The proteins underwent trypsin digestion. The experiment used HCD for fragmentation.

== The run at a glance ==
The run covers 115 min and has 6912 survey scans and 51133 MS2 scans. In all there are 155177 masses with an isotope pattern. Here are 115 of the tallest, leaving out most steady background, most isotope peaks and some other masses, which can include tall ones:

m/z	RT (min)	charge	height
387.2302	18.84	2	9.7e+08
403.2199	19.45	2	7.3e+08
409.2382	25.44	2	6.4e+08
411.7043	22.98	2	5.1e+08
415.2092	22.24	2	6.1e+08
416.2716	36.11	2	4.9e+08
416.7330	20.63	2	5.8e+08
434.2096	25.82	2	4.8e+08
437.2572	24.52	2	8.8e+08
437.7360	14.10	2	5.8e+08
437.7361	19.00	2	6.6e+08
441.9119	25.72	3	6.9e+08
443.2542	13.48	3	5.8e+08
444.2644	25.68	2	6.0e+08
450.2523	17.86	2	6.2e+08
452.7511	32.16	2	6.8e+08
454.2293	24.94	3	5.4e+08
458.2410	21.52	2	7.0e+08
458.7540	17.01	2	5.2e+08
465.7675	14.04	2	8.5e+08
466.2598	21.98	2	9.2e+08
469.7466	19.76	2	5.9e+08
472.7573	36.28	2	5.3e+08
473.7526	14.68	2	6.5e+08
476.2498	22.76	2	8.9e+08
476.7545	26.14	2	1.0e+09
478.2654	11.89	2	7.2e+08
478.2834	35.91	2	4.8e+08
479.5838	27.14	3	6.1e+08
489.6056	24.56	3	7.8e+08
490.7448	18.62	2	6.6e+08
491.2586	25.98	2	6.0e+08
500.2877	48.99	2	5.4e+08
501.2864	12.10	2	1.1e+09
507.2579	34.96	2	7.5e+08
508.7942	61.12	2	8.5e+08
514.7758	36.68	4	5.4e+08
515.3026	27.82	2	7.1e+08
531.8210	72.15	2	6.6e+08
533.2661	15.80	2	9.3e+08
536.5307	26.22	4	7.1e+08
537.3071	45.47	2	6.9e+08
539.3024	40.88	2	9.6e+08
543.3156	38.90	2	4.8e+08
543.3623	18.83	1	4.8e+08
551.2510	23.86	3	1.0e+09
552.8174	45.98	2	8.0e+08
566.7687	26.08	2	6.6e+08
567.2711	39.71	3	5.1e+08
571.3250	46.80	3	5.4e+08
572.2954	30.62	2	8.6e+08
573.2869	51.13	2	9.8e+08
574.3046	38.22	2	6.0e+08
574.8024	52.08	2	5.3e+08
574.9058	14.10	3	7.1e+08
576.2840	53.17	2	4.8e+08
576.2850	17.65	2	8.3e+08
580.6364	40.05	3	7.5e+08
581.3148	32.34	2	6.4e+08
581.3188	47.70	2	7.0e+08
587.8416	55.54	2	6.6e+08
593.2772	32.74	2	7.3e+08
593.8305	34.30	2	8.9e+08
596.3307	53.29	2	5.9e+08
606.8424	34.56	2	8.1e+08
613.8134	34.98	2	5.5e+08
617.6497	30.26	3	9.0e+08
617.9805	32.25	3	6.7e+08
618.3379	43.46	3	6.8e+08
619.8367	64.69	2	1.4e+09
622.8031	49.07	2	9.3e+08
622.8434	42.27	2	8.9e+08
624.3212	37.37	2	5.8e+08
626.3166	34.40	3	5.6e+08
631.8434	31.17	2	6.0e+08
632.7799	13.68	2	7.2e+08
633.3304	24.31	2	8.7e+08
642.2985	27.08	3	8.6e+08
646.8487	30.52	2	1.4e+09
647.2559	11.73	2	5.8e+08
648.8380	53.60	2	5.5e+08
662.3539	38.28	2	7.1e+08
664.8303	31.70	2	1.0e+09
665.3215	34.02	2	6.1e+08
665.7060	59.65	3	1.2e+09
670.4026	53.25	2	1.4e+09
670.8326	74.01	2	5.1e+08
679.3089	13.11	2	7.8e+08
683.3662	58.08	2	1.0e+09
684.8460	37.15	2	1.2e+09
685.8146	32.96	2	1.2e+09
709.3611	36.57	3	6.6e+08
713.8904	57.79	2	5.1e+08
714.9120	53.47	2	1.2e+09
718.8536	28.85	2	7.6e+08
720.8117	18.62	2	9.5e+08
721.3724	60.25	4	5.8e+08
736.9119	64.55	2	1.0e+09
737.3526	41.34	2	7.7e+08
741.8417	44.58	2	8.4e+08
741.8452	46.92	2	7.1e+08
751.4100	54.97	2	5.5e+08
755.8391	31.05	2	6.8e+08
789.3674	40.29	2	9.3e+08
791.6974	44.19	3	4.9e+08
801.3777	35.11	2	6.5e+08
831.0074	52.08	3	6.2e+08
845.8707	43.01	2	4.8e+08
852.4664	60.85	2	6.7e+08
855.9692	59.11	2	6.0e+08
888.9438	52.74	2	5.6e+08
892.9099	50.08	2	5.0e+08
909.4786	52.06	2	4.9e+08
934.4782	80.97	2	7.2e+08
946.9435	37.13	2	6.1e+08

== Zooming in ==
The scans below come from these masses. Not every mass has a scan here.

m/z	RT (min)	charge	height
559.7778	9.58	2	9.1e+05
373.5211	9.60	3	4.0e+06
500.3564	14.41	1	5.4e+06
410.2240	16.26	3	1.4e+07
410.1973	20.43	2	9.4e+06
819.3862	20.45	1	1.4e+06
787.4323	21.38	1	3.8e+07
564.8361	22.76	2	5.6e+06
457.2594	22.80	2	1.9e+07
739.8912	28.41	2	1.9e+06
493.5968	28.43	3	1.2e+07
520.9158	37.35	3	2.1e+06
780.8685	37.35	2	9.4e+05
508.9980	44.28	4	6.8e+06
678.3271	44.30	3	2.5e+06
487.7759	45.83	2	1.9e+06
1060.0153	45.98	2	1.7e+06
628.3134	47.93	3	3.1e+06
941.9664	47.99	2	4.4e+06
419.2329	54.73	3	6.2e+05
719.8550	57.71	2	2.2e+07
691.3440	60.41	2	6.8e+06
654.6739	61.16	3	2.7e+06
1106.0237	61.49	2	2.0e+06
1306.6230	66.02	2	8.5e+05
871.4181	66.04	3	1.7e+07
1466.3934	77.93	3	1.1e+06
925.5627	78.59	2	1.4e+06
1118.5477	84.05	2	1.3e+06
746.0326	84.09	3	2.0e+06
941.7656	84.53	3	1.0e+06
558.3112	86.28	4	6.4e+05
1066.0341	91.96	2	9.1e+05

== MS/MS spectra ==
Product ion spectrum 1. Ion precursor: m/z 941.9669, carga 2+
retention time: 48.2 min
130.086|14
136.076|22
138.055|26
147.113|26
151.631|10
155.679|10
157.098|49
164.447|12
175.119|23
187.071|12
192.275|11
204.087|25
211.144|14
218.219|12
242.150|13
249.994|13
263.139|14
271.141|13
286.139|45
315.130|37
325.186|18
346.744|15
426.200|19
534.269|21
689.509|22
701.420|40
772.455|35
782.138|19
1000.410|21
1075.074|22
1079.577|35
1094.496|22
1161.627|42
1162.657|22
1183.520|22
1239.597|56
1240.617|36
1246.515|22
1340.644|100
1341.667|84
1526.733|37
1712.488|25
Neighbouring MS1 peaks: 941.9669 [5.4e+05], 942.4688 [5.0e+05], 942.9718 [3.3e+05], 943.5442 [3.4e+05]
Annotation: 147.113 is y1 +K; 701.420 is y6; 772.455 is y7 +A; 1079.577 is y10 +GSY; 1239.597 is y11 +C(cam); 1340.644 is y12 +T; 1526.733 is y14 +SV; 157.098 is b2 +GV; 286.139 is b3 +E; 130.086 is y1-NH3; 426.200 is b5-H2O; 271.141 is AAQ internal; 136.076 is imm Y
Best hit: GVEASVTC(cam)GSYAAQEIIK
Match probability: 99%

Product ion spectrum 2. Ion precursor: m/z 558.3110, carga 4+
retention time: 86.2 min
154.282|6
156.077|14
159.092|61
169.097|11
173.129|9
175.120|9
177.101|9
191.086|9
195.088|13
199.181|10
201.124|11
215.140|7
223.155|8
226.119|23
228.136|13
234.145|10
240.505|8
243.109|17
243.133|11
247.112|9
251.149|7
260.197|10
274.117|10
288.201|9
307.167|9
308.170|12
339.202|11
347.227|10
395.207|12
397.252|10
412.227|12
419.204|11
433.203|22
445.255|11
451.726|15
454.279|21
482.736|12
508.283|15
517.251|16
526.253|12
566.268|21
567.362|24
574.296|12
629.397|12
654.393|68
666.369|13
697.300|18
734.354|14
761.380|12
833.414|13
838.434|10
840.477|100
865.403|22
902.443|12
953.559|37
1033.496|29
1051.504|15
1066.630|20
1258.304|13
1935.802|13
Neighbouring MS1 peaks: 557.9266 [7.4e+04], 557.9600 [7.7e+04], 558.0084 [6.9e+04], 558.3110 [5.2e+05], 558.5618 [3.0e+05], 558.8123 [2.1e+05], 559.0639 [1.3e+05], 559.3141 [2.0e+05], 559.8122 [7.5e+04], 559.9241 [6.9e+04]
Annotation: 260.197 is y2 +LK; 397.252 is y3 +H; 454.279 is y4 +G; 567.362 is y5 +L; 654.393 is y6 +S; 840.477 is y7 +W; 953.559 is y8 +L; 1066.630 is y9 +L; 697.300 is b7; 865.403 is b9 +PA; 433.203 is b9++; 482.736 is b10++ +V; 1051.504 is b11 +S; 526.253 is b11++; 412.227 is y7-NH3++; 1033.496 is b11-H2O; 517.251 is b11-H2O++; 191.086 is a2; 169.097 is PA internal; 173.129 is SL-CO internal; 195.088 is GH internal; 201.124 is SL internal; 223.155 is HL-CO internal; 228.136 is LN internal; 251.149 is HL internal; 274.117 is WS internal; 308.170 is GHL internal; 395.207 is SLGH internal; 159.092 is imm W
Best hit: MSGGHLNPAVSLLLWSLGHLK
Match probability: 99%

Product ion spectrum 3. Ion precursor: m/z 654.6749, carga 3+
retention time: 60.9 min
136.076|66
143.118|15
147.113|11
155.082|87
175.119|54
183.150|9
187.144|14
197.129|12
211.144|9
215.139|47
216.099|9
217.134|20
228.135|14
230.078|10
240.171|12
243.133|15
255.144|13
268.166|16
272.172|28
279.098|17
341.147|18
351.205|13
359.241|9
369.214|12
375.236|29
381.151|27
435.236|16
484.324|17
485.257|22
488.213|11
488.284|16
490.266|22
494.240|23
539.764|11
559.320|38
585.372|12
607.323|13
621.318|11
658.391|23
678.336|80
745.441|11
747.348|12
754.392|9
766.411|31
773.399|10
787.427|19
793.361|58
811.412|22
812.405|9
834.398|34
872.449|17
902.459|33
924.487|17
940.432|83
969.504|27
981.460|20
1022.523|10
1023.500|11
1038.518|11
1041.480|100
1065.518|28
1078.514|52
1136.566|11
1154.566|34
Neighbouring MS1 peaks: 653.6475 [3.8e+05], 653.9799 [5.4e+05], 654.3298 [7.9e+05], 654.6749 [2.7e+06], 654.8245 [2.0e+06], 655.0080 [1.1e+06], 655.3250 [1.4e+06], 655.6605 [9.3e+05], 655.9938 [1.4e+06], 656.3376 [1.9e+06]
Annotation: 175.119 is y1 +R; 375.236 is y3 +VT; 490.266 is y4 +D; 766.411 is y6 +IY; 381.151 is b3 +NEH; 494.240 is b4 +I; 607.323 is b5 +L; 754.392 is b6 +F; 811.412 is b7 +G; 924.487 is b8 +L; 1078.514 is b10-NH3; 539.764 is b10-NH3++; 216.099 is a2; 136.076 is imm Y
Best hit: NEHILFGLNGTIYDVTR
Match probability: 99%
Probably mixed in: GPLTFDGWYPR/2 at m/z 654.82, with 155.082 is b2; 268.166 is b3; 272.172 is y2; 369.214 is b4; 435.236 is y3; 621.318 is y4; 678.336 is y5; 793.361 is y6; 940.432 is y7; 1041.480 is y8; 1154.566 is y9

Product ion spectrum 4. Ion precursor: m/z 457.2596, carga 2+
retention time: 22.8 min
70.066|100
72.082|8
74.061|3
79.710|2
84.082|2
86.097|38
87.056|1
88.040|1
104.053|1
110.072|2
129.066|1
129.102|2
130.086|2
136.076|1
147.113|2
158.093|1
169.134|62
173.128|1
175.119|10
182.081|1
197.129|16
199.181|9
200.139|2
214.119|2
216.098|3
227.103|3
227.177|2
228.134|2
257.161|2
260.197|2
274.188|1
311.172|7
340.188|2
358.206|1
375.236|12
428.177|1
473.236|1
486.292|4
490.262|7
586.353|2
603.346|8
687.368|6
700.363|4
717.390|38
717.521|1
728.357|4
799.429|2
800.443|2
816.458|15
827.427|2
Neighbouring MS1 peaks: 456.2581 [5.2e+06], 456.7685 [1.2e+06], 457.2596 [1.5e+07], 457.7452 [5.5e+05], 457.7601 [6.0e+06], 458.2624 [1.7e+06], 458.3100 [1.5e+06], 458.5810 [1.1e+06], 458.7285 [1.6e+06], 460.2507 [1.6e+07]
Annotation: 175.119 is y1 +R; 274.188 is y2 +V; 375.236 is y3 +T; 490.262 is y4 +D; 603.346 is y5 +L; 717.390 is y6 +N; 816.458 is y7 +V; 197.129 is b2 +PV; 311.172 is b3 +N; 158.093 is y1-NH3; 257.161 is y2-NH3; 358.206 is y3-NH3; 473.236 is y4-NH3; 700.363 is y6-NH3; 799.429 is y7-NH3; 169.134 is a2; 200.139 is NL-CO internal; 214.119 is VN internal; 228.134 is NL internal; 70.066 is imm P; 72.082 is imm V; 74.061 is imm T; 86.097 is imm L/I; 87.056 is imm N; 88.040 is imm D
Best hit: PVNLDTVR
Match probability: 99%

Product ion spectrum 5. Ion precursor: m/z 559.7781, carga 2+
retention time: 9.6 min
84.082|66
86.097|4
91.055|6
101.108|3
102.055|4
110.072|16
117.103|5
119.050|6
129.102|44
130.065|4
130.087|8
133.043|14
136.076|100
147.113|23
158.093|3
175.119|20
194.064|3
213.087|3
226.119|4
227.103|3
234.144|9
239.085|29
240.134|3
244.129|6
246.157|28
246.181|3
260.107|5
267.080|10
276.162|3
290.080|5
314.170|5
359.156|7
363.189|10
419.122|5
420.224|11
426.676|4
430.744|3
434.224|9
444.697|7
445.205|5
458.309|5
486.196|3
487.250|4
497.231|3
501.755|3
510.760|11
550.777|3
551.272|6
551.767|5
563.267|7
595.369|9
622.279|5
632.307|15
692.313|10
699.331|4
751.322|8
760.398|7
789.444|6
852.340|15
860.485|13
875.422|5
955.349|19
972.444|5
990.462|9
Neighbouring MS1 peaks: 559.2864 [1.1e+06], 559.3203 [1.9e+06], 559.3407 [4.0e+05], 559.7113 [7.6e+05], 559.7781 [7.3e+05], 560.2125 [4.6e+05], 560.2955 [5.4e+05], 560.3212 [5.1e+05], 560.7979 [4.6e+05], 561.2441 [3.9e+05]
Annotation: 147.113 is y1 +K; 234.144 is y2 +S; 420.224 is y3 +W; 632.307 is y5 +PD; 760.398 is y6 +K; 875.422 is y7 +D; 244.129 is b2 +KD; 359.156 is b3 +D; 487.250 is b4 +K; 699.331 is b6 +PD; 972.444 is b8 +WS; 129.102 is y1-H2O; 130.087 is y1-NH3; 226.119 is b2-H2O; 227.103 is b2-NH3; 101.108 is a1; 550.777 is parent-H2O++; 84.082 is imm K-NH3
Best hit: KDDKPDWSK
Match probability: 99%
Probably mixed in: VC(cam)AGHHGLIR/2 at m/z 560.30, with 175.119 is y1; 260.107 is b2; 458.309 is y4; 595.369 is y5; 789.444 is y7; 860.485 is y8

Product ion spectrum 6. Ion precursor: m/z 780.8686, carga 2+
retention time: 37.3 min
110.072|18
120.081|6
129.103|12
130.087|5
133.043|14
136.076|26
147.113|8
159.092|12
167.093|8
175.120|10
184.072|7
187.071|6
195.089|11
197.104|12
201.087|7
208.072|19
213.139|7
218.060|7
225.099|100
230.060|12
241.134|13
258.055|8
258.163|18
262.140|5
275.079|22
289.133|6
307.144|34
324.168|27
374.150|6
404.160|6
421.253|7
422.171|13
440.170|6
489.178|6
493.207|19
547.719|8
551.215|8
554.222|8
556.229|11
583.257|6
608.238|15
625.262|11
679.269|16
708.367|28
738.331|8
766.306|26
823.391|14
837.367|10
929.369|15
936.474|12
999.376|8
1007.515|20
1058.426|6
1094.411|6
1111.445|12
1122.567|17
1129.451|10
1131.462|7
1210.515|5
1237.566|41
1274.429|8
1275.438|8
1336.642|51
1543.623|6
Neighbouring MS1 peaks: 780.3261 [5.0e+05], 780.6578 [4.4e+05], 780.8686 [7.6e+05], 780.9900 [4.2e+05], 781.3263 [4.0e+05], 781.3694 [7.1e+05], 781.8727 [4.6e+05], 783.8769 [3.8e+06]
Annotation: 175.120 is y1 +R; 421.253 is y3 +FV; 708.367 is y6 +TGE; 823.391 is y7 +D; 936.474 is y8 +I; 1007.515 is y9 +A; 1237.566 is y11 +DD; 1336.642 is y12 +V; 225.099 is b2 +SH; 324.168 is b3 +V; 554.222 is b5 +DD; 625.262 is b6 +A; 738.331 is b7 +I; 197.104 is a2; 187.071 is DA internal; 110.072 is imm H; 120.081 is imm F
Best hit: SHVDDAIDTGEFVR
Match probability: 99%
Probably mixed in: C(cam)NVDLGHGEEVAEYSADADC(cam)K/3 at m/z 780.32, with 147.113 is y1; 275.079 is b2; 307.144 is y2; 374.150 is b3; 422.171 is y3; 489.178 is b4; 493.207 is y4; 608.238 is y5; 679.269 is y6; 766.306 is y7; 929.369 is y8; 1111.445 is b10; 1129.451 is y10; 1210.515 is b11; 1543.623 is y14

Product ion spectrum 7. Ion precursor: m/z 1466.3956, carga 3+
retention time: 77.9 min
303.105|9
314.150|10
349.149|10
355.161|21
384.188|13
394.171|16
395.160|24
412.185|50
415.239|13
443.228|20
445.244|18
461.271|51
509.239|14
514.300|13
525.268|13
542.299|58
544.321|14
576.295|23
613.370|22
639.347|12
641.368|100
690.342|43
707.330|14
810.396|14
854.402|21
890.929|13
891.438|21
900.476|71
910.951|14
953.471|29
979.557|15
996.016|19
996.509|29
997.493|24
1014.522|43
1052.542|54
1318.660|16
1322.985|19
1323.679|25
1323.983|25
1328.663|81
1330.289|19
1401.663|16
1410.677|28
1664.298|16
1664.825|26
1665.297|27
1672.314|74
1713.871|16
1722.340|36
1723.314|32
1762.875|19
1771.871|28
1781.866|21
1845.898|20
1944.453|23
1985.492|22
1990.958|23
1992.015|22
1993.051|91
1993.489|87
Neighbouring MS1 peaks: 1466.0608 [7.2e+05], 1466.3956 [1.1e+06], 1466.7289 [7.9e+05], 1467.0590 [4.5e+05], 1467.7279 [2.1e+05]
Annotation: 461.271 is y4; 576.295 is y5 +D; 690.342 is y6 +N; 900.476 is y8 +PI; 1014.522 is y9 +N; 1401.663 is y12 +C(cam)QV; 890.929 is y15++ +HLE; 996.016 is y17++ +PI; 1672.314 is y30++; 412.185 is b4; 509.239 is b5 +P; 707.330 is b7 +PT; 854.402 is b8 +F; 953.471 is b9 +V; 1052.542 is b10 +V; 996.509 is y9-H2O; 997.493 is y9-NH3; 1762.875 is y15-H2O; 394.171 is b4-H2O; 395.160 is b4-NH3; 384.188 is a4; 355.161 is PQE internal; 443.228 is PPTF internal; 445.244 is PTFV internal; 525.268 is PLQAD internal; 542.299 is PPTFV internal; 641.368 is PPTFVV internal; 891.438 is y15++ M+1
Best hit: GPQEPPTFVVPLQADLGDVEEGEPIHLEC(cam)QVNPINDNSLK as its M+2 isotope
Match probability: 75%
Alternative assignments: GPQEPPTFVVPLQ(deam)ADLGDVEEGEPIHLEC(cam)QVNPINDNSLK as its M+1 isotope (10%)

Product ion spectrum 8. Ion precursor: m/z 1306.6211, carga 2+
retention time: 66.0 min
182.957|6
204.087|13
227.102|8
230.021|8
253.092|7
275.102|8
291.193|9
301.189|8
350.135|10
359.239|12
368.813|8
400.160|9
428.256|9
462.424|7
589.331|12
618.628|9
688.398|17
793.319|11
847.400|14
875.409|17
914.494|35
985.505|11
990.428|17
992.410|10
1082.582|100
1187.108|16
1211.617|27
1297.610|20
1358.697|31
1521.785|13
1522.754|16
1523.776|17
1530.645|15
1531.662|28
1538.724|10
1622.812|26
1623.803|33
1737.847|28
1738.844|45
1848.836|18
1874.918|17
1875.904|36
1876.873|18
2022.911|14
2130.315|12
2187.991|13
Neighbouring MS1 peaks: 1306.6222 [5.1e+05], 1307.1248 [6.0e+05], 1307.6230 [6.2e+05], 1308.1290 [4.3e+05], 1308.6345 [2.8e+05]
Annotation: 359.239 is y3 +ALR; 589.331 is y5 +TE; 688.398 is y6 +V; 914.494 is y8 +PE; 1082.582 is y10 +PA; 1211.617 is y11 +E; 1358.697 is y12 +F; 1521.785 is y13 +Y; 1622.812 is y14 +T; 1737.847 is y15 +D; 1874.918 is y16 +H; 350.135 is b3 +EYG; 875.409 is b7; 990.428 is b8 +D; 1530.645 is b12; 275.102 is b2-H2O; 1297.610 is parent-H2O++; 227.102 is EP internal; 253.092 is HD internal; 400.160 is FHD internal; 1623.803 is y14 M+1; 1738.844 is y15 M+1
Best hit: EYGLQFHDTYFEPAPEVTEALR
Match probability: 99%

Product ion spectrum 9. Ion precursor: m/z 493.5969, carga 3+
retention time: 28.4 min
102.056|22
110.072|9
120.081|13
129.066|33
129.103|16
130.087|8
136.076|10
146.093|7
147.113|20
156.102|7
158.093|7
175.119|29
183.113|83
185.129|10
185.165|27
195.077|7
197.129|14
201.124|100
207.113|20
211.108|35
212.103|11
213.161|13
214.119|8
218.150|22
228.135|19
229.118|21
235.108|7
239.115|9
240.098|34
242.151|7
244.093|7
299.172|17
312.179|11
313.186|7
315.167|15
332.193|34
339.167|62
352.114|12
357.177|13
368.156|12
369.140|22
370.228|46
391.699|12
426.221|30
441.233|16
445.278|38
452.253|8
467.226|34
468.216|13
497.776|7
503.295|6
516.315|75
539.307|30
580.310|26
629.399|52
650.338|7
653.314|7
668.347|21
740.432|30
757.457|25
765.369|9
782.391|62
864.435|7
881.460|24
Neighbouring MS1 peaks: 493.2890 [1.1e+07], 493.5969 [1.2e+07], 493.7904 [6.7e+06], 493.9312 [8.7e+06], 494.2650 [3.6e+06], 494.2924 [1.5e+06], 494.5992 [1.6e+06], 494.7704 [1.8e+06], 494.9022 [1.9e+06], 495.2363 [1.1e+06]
Annotation: 175.119 is y1 +R; 312.179 is y2 +H; 426.221 is y3 +N; 539.307 is y4 +L; 668.347 is y5 +E; 782.391 is y6 +N; 391.699 is y6++; 881.460 is y7 +V; 441.233 is y7++; 497.776 is y8++ +I; 158.093 is y1-NH3; 650.338 is y5-H2O; 765.369 is y6-NH3; 864.435 is y7-NH3; 239.115 is b2-H2O; 240.098 is b2-NH3; 368.156 is b3-H2O; 369.140 is b3-NH3; 467.226 is b4-H2O; 580.310 is b5-H2O; 102.056 is imm E; 110.072 is imm H
Best hit: QQEVIVNELNHR
Match probability: 99%
Probably mixed in: EVQLALNAK/2 at m/z 493.29, with 147.113 is y1; 218.150 is y2; 229.118 is b2; 332.193 is y3; 357.177 is b3; 445.278 is y4; 516.315 is y5; 629.399 is y6; 757.457 is y7

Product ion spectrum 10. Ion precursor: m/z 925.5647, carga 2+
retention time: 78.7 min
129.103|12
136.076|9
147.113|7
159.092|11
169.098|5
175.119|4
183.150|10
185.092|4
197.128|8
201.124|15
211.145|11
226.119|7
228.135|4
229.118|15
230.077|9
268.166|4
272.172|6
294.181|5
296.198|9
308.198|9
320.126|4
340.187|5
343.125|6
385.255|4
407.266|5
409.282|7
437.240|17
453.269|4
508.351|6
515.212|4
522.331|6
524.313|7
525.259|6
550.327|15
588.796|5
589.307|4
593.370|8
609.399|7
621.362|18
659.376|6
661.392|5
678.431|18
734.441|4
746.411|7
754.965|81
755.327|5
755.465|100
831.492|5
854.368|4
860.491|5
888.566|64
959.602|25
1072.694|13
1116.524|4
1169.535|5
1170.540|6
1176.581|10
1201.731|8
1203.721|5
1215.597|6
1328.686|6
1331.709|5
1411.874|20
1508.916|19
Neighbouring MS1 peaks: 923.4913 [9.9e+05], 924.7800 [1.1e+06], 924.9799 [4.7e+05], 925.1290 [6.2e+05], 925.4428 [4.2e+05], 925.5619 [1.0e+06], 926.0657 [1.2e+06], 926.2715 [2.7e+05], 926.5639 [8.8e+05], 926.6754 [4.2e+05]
Annotation: 175.119 is y1 +R; 272.172 is y2 +P; 385.255 is y3 +L; 678.431 is y6 +PPV; 888.566 is y8 +PL; 959.602 is y9 +A; 1072.694 is y10 +L; 1201.731 is y11 +E; 1411.874 is y13 +PL; 1508.916 is y14 +P; 754.965 is y14++; 229.118 is b2 +EV; 201.124 is a2; 169.098 is AP internal; 183.150 is LP-CO internal; 197.128 is PV internal; 211.145 is LP internal; 294.181 is PPV internal; 308.198 is LPP internal; 340.187 is PLE internal; 407.266 is VLPP internal; 437.240 is PPLE internal; 453.269 is PLEL internal; 550.327 is PPLEL internal; 621.362 is PPLELA internal; 755.465 is y14++ M+1
Best hit: EVLPPLELAPLPPVLPR
Match probability: 99%

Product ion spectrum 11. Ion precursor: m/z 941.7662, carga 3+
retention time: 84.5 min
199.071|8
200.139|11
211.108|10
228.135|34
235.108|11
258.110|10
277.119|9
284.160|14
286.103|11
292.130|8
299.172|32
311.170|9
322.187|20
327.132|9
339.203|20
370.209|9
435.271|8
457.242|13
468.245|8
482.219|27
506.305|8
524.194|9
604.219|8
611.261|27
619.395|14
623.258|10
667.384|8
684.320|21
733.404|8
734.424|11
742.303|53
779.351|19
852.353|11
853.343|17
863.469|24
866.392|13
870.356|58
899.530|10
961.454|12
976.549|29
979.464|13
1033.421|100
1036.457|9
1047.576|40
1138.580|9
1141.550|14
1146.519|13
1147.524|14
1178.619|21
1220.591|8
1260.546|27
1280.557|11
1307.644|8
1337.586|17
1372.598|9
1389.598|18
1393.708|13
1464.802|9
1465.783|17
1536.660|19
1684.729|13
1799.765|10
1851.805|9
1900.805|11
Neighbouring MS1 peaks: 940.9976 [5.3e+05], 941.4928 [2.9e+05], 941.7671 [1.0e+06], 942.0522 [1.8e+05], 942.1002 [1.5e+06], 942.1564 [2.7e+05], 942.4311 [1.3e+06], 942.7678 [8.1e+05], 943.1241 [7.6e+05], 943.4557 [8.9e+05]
Annotation: 322.187 is y2 +FR; 482.219 is y3 +C(cam); 611.261 is y4 +E; 742.303 is y5 +M; 870.356 is y6 +Q; 1033.421 is y7 +Y; 1146.519 is y8 +L; 1260.546 is y9 +N; 1389.598 is y10 +E; 1536.660 is y11 +F; 228.135 is b2 +VQ; 299.172 is b3 +A; 370.209 is b4 +A; 457.242 is b5 +S; 667.384 is b7 +PI; 852.353 is y6-H2O; 853.343 is y6-NH3; 211.108 is b2-NH3; 200.139 is a2; 258.110 is QE internal; 277.119 is FE internal; 292.130 is YQ internal; 339.203 is PIQ internal; 468.245 is PIQE internal; 684.320 is PIQETD internal; 1147.524 is y8 M+1
Best hit: VQAASPIQETDFFENLYQMEC(cam)FR
Match probability: 99%

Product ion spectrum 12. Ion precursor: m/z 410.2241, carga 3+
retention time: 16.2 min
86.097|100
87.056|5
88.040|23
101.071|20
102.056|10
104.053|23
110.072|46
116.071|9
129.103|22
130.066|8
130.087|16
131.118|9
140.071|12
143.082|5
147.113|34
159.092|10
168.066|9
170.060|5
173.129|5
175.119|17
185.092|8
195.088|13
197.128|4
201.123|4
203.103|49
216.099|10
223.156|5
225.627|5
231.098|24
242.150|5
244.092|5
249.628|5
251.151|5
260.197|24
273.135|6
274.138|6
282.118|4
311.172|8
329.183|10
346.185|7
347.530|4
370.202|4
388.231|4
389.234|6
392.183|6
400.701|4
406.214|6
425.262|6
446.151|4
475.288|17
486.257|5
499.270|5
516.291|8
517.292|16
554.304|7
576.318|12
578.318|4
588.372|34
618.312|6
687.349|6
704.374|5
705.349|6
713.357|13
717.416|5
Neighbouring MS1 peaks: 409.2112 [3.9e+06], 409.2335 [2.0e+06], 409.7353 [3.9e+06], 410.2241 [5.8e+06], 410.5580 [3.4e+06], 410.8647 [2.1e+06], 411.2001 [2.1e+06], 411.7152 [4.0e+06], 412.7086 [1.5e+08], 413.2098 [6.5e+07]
Annotation: 175.119 is y1 +R; 425.262 is y3 +LH; 554.304 is y4 +E; 346.185 is y5++ +H; 347.530 is y8+++ +HIV; 329.183 is b6-H2O++; 86.097 is imm L/I; 102.056 is imm E; 110.072 is imm H
Best hit: STHIVHELHR
Match probability: 45%

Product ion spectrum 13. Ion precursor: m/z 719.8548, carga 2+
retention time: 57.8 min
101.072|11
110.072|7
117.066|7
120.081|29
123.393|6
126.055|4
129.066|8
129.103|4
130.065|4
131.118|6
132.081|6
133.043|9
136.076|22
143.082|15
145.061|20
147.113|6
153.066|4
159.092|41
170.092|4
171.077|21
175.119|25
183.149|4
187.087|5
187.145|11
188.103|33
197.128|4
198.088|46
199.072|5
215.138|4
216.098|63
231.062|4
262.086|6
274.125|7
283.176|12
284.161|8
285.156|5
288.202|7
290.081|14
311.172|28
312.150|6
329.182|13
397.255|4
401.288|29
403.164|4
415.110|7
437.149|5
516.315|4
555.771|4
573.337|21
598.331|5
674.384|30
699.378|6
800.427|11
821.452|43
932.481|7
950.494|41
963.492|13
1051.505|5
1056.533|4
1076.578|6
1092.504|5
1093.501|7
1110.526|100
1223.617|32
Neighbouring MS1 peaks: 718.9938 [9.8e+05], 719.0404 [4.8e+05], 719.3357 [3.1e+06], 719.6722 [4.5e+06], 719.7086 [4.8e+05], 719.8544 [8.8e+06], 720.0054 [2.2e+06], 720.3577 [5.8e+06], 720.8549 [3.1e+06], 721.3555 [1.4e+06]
Annotation: 175.119 is y1 +R; 288.202 is y2 +L; 401.288 is y3 +I; 516.315 is y4 +D; 573.337 is y5 +G; 674.384 is y6 +T; 821.452 is y7 +F; 950.494 is y8 +E; 1110.526 is y9 +C(cam); 555.771 is y9++; 1223.617 is y10 +I; 216.098 is b2 +NT; 329.182 is b3 +I; 932.481 is y8-H2O; 1093.501 is y9-NH3; 198.088 is b2-H2O; 199.072 is b2-NH3; 311.172 is b3-H2O; 188.103 is a2; 187.145 is TI-CO internal; 197.128 is TI-H2O internal; 215.138 is TI internal; 262.086 is C(cam)E-CO internal; 274.125 is IC(cam) internal; 290.081 is C(cam)E internal; 403.164 is IC(cam)E internal; 437.149 is C(cam)EF internal; 120.081 is imm F; 133.043 is imm C(cam)
Best hit: NTIC(cam)EFTGDILR
Match probability: 99%

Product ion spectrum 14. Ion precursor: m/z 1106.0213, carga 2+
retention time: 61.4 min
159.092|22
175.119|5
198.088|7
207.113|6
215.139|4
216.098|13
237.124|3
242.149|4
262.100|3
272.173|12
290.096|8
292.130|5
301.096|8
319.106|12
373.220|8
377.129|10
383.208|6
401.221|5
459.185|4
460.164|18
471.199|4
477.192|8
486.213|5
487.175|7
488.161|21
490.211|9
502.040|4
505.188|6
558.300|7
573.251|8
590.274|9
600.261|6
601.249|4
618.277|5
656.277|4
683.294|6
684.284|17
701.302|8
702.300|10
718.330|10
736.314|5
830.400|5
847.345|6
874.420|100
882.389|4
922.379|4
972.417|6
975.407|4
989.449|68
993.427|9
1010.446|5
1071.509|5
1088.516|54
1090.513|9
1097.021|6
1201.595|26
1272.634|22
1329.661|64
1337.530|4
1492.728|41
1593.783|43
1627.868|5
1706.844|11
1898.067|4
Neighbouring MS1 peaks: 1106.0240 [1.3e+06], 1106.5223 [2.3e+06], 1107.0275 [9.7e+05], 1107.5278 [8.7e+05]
Annotation: -
Best hit: none found

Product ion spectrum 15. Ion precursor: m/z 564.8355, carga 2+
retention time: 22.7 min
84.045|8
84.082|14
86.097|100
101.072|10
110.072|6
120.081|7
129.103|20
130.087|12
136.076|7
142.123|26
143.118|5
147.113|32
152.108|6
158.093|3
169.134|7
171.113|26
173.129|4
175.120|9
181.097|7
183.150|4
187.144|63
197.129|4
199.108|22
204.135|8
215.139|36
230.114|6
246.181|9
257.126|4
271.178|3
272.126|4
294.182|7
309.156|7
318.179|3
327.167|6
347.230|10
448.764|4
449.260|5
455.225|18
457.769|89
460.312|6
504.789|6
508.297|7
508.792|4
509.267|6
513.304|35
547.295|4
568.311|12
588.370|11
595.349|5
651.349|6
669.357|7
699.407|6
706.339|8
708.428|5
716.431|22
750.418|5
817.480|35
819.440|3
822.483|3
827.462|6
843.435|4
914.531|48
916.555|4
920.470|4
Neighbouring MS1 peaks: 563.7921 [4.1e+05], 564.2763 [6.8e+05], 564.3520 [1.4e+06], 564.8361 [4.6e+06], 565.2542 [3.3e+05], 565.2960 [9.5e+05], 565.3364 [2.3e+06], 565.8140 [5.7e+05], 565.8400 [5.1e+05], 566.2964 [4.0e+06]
Annotation: 147.113 is y1 +K; 246.181 is y2 +V; 347.230 is y3 +T; 460.312 is y4 +I; 588.370 is y5 +Q; 716.431 is y6 +Q; 817.480 is y7 +T; 914.531 is y8 +P; 457.769 is y8++; 508.297 is y9++ +T; 215.139 is b2 +IT; 669.357 is b6; 129.103 is y1-H2O; 130.087 is y1-NH3; 699.407 is y6-NH3; 448.764 is y8-H2O++; 449.260 is y8-NH3++; 197.129 is b2-H2O; 294.182 is b3-H2O; 651.349 is b6-H2O; 187.144 is a2; 171.113 is TP-CO internal; 181.097 is TP-H2O internal; 199.108 is TP internal; 230.114 is TQ internal; 257.126 is QQ internal; 309.156 is PTQ-H2O internal; 327.167 is PTQ internal; 455.225 is PTQQ internal; 568.311 is PTQQI internal; 84.045 is imm Q-NH3; 84.082 is imm K-NH3; 86.097 is imm L/I; 101.072 is imm Q
Best hit: ITPTQQITVK
Match probability: 99%

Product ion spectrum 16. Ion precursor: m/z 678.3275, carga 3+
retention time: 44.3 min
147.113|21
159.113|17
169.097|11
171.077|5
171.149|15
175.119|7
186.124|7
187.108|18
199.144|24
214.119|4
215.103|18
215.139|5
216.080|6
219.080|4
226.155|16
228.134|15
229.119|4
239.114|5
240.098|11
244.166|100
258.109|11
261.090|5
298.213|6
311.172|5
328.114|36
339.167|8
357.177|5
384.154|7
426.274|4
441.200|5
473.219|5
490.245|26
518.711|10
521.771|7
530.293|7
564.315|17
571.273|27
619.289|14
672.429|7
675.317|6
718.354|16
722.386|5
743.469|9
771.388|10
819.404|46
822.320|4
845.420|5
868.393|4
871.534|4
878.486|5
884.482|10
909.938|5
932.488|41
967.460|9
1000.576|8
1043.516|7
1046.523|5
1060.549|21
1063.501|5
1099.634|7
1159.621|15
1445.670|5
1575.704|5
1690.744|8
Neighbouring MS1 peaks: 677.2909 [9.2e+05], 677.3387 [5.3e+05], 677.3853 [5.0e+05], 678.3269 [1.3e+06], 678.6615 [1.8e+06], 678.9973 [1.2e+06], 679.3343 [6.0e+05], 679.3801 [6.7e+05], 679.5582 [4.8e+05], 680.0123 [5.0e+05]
Annotation: 147.113 is y1 +K; 244.166 is y2 +P; 571.273 is y5 +PDD; 771.388 is y7 +SL; 884.482 is y8 +L; 722.386 is y13++; 909.938 is y16++ +MED; 967.460 is y17++ +D; 215.103 is b2 +VD; 518.711 is b9++; 675.317 is b12++ +LLS; 226.155 is y2-H2O; 187.108 is a2; 328.114 is PDD internal; 441.200 is LPDD internal
Best hit: VDMEDAHTHLLSLPDDPK
Match probability: 99%

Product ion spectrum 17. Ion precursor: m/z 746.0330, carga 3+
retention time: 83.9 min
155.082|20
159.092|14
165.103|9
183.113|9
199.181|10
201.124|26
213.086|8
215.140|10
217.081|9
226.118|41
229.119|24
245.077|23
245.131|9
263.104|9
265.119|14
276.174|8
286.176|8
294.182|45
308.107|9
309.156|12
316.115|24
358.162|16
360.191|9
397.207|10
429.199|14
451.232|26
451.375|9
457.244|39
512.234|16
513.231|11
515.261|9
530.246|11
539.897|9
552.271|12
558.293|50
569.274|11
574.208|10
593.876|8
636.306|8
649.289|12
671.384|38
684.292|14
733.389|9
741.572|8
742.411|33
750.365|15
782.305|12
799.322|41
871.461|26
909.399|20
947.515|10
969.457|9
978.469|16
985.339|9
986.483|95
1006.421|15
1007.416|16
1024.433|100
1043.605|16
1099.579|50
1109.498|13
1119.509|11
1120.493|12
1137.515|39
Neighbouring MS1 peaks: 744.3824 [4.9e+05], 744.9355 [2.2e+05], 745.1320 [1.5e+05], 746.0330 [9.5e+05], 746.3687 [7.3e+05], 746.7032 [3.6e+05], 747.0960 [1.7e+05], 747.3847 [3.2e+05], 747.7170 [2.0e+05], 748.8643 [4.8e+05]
Annotation: 294.182 is y2 +FK; 457.244 is y3 +Y; 558.293 is y4 +T; 671.384 is y5 +L; 742.411 is y6 +A; 871.461 is y7 +E; 986.483 is y8 +D; 1099.579 is y9 +I; 155.082 is b2 +GP; 226.118 is b3 +A; 451.232 is b5 +PQ; 552.271 is b6 +T; 909.399 is b9 +NQD; 1024.433 is b10 +D; 1137.515 is b11 +I; 969.457 is y8-NH3; 649.289 is b7-NH3; 1006.421 is b10-H2O; 1007.416 is b10-NH3; 1119.509 is b11-H2O; 1120.493 is b11-NH3; 201.124 is DI-CO internal; 215.140 is LT internal; 217.081 is DE-CO internal; 229.119 is DI internal; 245.077 is DE internal; 265.119 is TY internal; 286.176 is ALT internal; 316.115 is DEA internal; 358.162 is IDE internal; 429.199 is IDEA internal; 684.292 is PQTNQD internal
Best hit: GPAPQTNQDDIIDEALTYFK
Match probability: 99%

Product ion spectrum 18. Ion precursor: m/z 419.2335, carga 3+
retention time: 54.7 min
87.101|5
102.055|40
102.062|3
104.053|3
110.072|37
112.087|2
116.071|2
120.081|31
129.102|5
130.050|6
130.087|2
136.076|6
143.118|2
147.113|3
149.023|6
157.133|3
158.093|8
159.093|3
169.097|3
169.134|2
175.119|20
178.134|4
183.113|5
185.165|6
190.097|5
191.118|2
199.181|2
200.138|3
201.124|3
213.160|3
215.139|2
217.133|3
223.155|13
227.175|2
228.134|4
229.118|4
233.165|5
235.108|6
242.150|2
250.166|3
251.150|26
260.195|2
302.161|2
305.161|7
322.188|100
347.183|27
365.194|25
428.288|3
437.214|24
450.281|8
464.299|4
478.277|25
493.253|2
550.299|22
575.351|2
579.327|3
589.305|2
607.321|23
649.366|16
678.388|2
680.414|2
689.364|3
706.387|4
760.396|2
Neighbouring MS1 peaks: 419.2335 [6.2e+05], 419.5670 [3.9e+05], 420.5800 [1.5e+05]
Annotation: 175.119 is y1 +R; 322.188 is y2 +F; 437.214 is y3 +D; 550.299 is y4 +L; 649.366 is y5 +V; 251.150 is b2 +HL; 365.194 is b3 +N; 478.277 is b4 +L; 607.321 is b5 +E; 706.387 is b6 +V; 158.093 is y1-NH3; 305.161 is y2-NH3; 760.396 is y6-H2O; 347.183 is b3-H2O; 589.305 is b5-H2O; 689.364 is b6-NH3; 223.155 is a2; 450.281 is a4; 579.327 is a5; 185.165 is VL-CO internal; 200.138 is LN-CO internal; 201.124 is EV-CO internal; 213.160 is VL internal; 228.134 is LN internal; 229.118 is EV internal; 102.055 is imm E; 110.072 is imm H; 112.087 is imm R-NH3; 120.081 is imm F
Best hit: HLNLEVLDFR
Match probability: 99%

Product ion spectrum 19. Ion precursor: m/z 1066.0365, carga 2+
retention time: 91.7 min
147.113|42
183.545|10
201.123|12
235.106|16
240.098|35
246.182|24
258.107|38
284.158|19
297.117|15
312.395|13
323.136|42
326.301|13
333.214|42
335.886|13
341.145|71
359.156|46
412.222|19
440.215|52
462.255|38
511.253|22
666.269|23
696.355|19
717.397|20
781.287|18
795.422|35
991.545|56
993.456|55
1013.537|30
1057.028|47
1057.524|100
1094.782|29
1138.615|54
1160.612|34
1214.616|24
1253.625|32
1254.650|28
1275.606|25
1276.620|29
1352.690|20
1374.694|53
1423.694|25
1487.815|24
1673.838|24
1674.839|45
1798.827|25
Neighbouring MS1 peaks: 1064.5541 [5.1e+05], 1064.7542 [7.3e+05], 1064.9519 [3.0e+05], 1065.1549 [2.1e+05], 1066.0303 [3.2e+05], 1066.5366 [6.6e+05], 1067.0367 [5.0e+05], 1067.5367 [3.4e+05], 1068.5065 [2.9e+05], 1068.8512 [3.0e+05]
Annotation: 147.113 is y1 +K; 246.182 is y2 +V; 333.214 is y3 +S; 462.255 is y4 +E; 795.422 is y7 +SFV; 991.545 is y9 +PV; 1138.615 is y10 +F; 1253.625 is y11 +D; 1352.690 is y12 +V; 1673.838 is y15 +AD(na)L; 258.107 is b2 +EQ; 359.156 is b3 +T; 666.269 is b6 +VAD(na); 993.456 is b9 +LVD; 1423.694 is b13; 1798.827 is b16 +FVE; 240.098 is b2-H2O; 341.145 is b3-H2O; 440.215 is b4-H2O; 511.253 is b5-H2O; 1057.028 is parent-H2O++; 1057.524 is parent-NH3++; 201.123 is TV internal; 235.106 is SF internal; 284.158 is PVS internal; 1674.839 is y15 M+1
Best hit: EQTVADLVDFPVSFVESVK with a sodium ion in place of a proton (+21.982 Da); the site is not settled
Match probability: 90%

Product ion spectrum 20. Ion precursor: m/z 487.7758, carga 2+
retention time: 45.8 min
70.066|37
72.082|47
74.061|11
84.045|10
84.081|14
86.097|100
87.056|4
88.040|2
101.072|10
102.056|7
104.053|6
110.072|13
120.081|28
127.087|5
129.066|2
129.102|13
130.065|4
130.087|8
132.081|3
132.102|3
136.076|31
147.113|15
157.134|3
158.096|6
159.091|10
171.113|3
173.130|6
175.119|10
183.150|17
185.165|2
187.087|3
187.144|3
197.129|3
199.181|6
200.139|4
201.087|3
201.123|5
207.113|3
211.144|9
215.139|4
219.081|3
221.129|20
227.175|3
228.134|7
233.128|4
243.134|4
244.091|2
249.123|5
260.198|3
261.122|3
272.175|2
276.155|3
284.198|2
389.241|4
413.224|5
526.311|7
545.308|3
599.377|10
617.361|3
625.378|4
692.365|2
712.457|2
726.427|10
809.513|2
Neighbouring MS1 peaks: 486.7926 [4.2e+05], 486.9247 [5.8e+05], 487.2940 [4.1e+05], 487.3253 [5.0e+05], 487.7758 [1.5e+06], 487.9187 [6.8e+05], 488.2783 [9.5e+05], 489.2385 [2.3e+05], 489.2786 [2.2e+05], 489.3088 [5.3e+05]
Annotation: 175.119 is y1 +R; 413.224 is y3 +TH; 526.311 is y4 +L; 625.378 is y5 +V; 726.427 is y6 +T; 249.123 is b2 +TF; 74.061 is a1; 221.129 is a2; 173.130 is TV-CO internal; 187.144 is LT-CO internal; 197.129 is LT-H2O internal; 201.123 is TV internal; 215.139 is LT internal; 72.082 is imm V; 86.097 is imm L/I; 110.072 is imm H; 120.081 is imm F
Best hit: TFTVLTHR
Match probability: 60%

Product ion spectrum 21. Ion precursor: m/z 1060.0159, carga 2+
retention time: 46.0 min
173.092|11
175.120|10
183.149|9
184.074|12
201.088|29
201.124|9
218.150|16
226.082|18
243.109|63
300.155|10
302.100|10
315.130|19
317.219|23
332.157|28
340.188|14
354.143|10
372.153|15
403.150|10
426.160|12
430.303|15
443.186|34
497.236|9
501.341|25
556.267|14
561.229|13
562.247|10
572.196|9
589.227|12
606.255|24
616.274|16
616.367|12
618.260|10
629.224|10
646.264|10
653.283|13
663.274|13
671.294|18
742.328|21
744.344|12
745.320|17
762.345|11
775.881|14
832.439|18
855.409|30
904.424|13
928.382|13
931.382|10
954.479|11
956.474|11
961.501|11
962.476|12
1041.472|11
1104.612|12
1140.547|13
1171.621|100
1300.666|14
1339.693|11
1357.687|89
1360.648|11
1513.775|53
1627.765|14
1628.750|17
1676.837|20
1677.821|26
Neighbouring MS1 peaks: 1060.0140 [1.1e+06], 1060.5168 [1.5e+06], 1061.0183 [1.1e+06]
Annotation: 218.150 is y2 +AK; 317.219 is y3 +V; 430.303 is y4 +I; 501.341 is y5 +A; 616.367 is y6 +D; 832.439 is y8 +TD; 1171.621 is y11 +PLE; 1300.666 is y12 +E; 1357.687 is y13 +G; 1513.775 is y15 +GV; 1676.837 is y16 +Y; 201.088 is b2 +AE; 315.130 is b3 +N; 443.186 is b4 +Q; 606.255 is b5 +Y; 663.274 is b6 +G; 762.345 is b7 +V; 201.124 is y2-NH3; 426.160 is b4-NH3; 589.227 is b5-NH3; 745.320 is b7-NH3; 931.382 is b9-NH3; 173.092 is a2; 243.109 is NQ internal; 300.155 is DAI internal; 302.100 is DDA internal; 340.188 is EPL internal; 354.143 is ENQ-H2O internal; 372.153 is ENQ internal
Best hit: AENQYGVGEPLETDDAIVAK
Match probability: 99%

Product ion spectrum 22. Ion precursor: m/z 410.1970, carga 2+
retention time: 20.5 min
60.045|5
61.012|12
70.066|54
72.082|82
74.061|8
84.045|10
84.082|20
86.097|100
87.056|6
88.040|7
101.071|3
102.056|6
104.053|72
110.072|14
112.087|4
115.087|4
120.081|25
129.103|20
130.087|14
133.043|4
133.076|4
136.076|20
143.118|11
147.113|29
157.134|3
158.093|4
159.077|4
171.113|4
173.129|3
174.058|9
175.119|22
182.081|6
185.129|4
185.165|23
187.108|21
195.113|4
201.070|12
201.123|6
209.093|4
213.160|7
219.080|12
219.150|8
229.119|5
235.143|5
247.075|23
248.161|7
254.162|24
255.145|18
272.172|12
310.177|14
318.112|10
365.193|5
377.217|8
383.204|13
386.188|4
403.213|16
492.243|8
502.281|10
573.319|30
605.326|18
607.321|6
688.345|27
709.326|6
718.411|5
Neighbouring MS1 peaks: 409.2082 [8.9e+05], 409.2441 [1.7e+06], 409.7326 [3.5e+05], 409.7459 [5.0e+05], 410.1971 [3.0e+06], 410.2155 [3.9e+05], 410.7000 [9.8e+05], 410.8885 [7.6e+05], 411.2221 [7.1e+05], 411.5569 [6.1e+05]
Annotation: 175.119 is y1 +R; 272.172 is y2 +P; 403.213 is y3 +M; 502.281 is y4 +V; 573.319 is y5 +A; 688.345 is y6 +D; 247.075 is b2 +MD; 318.112 is b3 +A; 158.093 is y1-NH3; 254.162 is y2-H2O; 255.145 is y2-NH3; 386.188 is y3-NH3; 219.080 is a2; 143.118 is AV-CO internal; 171.113 is AV internal; 70.066 is imm P; 72.082 is imm V; 88.040 is imm D; 104.053 is imm M; 112.087 is imm R-NH3
Best hit: MDAVMPR
Match probability: 99%

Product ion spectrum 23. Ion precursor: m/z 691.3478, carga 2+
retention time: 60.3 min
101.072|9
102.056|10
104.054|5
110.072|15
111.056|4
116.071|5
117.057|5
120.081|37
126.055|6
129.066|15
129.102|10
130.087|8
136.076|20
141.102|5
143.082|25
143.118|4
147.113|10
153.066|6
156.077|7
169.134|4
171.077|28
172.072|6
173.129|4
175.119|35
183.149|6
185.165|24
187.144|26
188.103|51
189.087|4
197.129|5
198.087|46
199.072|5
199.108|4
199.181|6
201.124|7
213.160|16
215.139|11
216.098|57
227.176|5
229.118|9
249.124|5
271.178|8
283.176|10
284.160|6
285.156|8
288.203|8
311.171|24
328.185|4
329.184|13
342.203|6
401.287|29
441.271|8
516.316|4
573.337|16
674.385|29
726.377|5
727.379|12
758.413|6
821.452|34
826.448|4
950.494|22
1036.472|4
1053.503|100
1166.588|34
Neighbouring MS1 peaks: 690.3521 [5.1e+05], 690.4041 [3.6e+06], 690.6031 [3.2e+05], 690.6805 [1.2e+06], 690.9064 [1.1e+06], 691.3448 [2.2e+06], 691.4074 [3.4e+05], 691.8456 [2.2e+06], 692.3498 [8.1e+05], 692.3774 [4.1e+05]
Relative to scan 13, the neutral mass is about 57.01 Da lighter. Recurring here: that scan's y1, y2, y3, y4, y5, y6, y7 and y8. Shifted by that mass: that scan's y9 to 1053.503, y10 to 1166.588.
Annotation: 175.119 is y1 +R; 288.203 is y2 +L; 401.287 is y3 +I; 516.316 is y4 +D; 573.337 is y5 +G; 674.385 is y6 +T; 821.452 is y7 +F; 950.494 is y8 +E; 1053.503 is y9 +C; 1166.588 is y10 +I; 216.098 is b2 +NT; 329.184 is b3 +I; 271.178 is y2-NH3; 1036.472 is y9-NH3; 198.087 is b2-H2O; 199.072 is b2-NH3; 311.171 is b3-H2O; 188.103 is a2; 187.144 is TI-CO internal; 197.129 is TI-H2O internal; 199.181 is IL-CO internal; 201.124 is DI-CO internal; 215.139 is TI internal; 227.176 is IL internal; 229.118 is DI internal; 249.124 is FT internal; 342.203 is DIL internal; 102.056 is imm E; 120.081 is imm F
Best hit: NTICEFTGDILR
Match probability: 99%

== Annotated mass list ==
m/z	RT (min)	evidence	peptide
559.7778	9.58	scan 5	KDDKPDWSK
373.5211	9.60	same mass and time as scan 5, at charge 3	KDDKPDWSK
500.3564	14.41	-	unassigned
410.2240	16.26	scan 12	STHIVHELHR (only a guess)
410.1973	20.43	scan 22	MDAVMPR
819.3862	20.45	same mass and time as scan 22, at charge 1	MDAVMPR
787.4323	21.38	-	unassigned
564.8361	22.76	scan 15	ITPTQQITVK
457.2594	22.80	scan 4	PVNLDTVR
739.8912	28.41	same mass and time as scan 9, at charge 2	QQEVIVNELNHR
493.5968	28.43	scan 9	QQEVIVNELNHR
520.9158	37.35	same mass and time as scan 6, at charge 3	SHVDDAIDTGEFVR
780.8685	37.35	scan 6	SHVDDAIDTGEFVR
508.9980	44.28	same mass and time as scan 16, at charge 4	VDMEDAHTHLLSLPDDPK
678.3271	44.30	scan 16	VDMEDAHTHLLSLPDDPK
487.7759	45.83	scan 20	TFTVLTHR (uncertain)
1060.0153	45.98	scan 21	AENQYGVGEPLETDDAIVAK
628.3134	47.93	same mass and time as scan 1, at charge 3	GVEASVTC(cam)GSYAAQEIIK
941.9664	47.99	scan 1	GVEASVTC(cam)GSYAAQEIIK
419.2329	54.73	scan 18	HLNLEVLDFR
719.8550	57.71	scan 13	NTIC(cam)EFTGDILR
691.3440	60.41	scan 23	NTICEFTGDILR
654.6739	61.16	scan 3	NEHILFGLNGTIYDVTR
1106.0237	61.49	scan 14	unassigned
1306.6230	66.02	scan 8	EYGLQFHDTYFEPAPEVTEALR
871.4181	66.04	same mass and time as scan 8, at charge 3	EYGLQFHDTYFEPAPEVTEALR
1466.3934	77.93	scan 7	GPQEPPTFVVPLQADLGDVEEGEPIHLEC(cam)QVNPINDNSLK as its M+2 isotope (uncertain)
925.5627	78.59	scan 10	EVLPPLELAPLPPVLPR
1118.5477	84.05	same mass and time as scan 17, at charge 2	GPAPQTNQDDIIDEALTYFK
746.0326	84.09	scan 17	GPAPQTNQDDIIDEALTYFK
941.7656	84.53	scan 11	VQAASPIQETDFFENLYQMEC(cam)FR
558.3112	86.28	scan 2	MSGGHLNPAVSLLLWSLGHLK
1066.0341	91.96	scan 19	EQTVADLVDFPVSFVESVK and a sodium ion in place of a proton (+21.982 Da), position not fixed by the fragments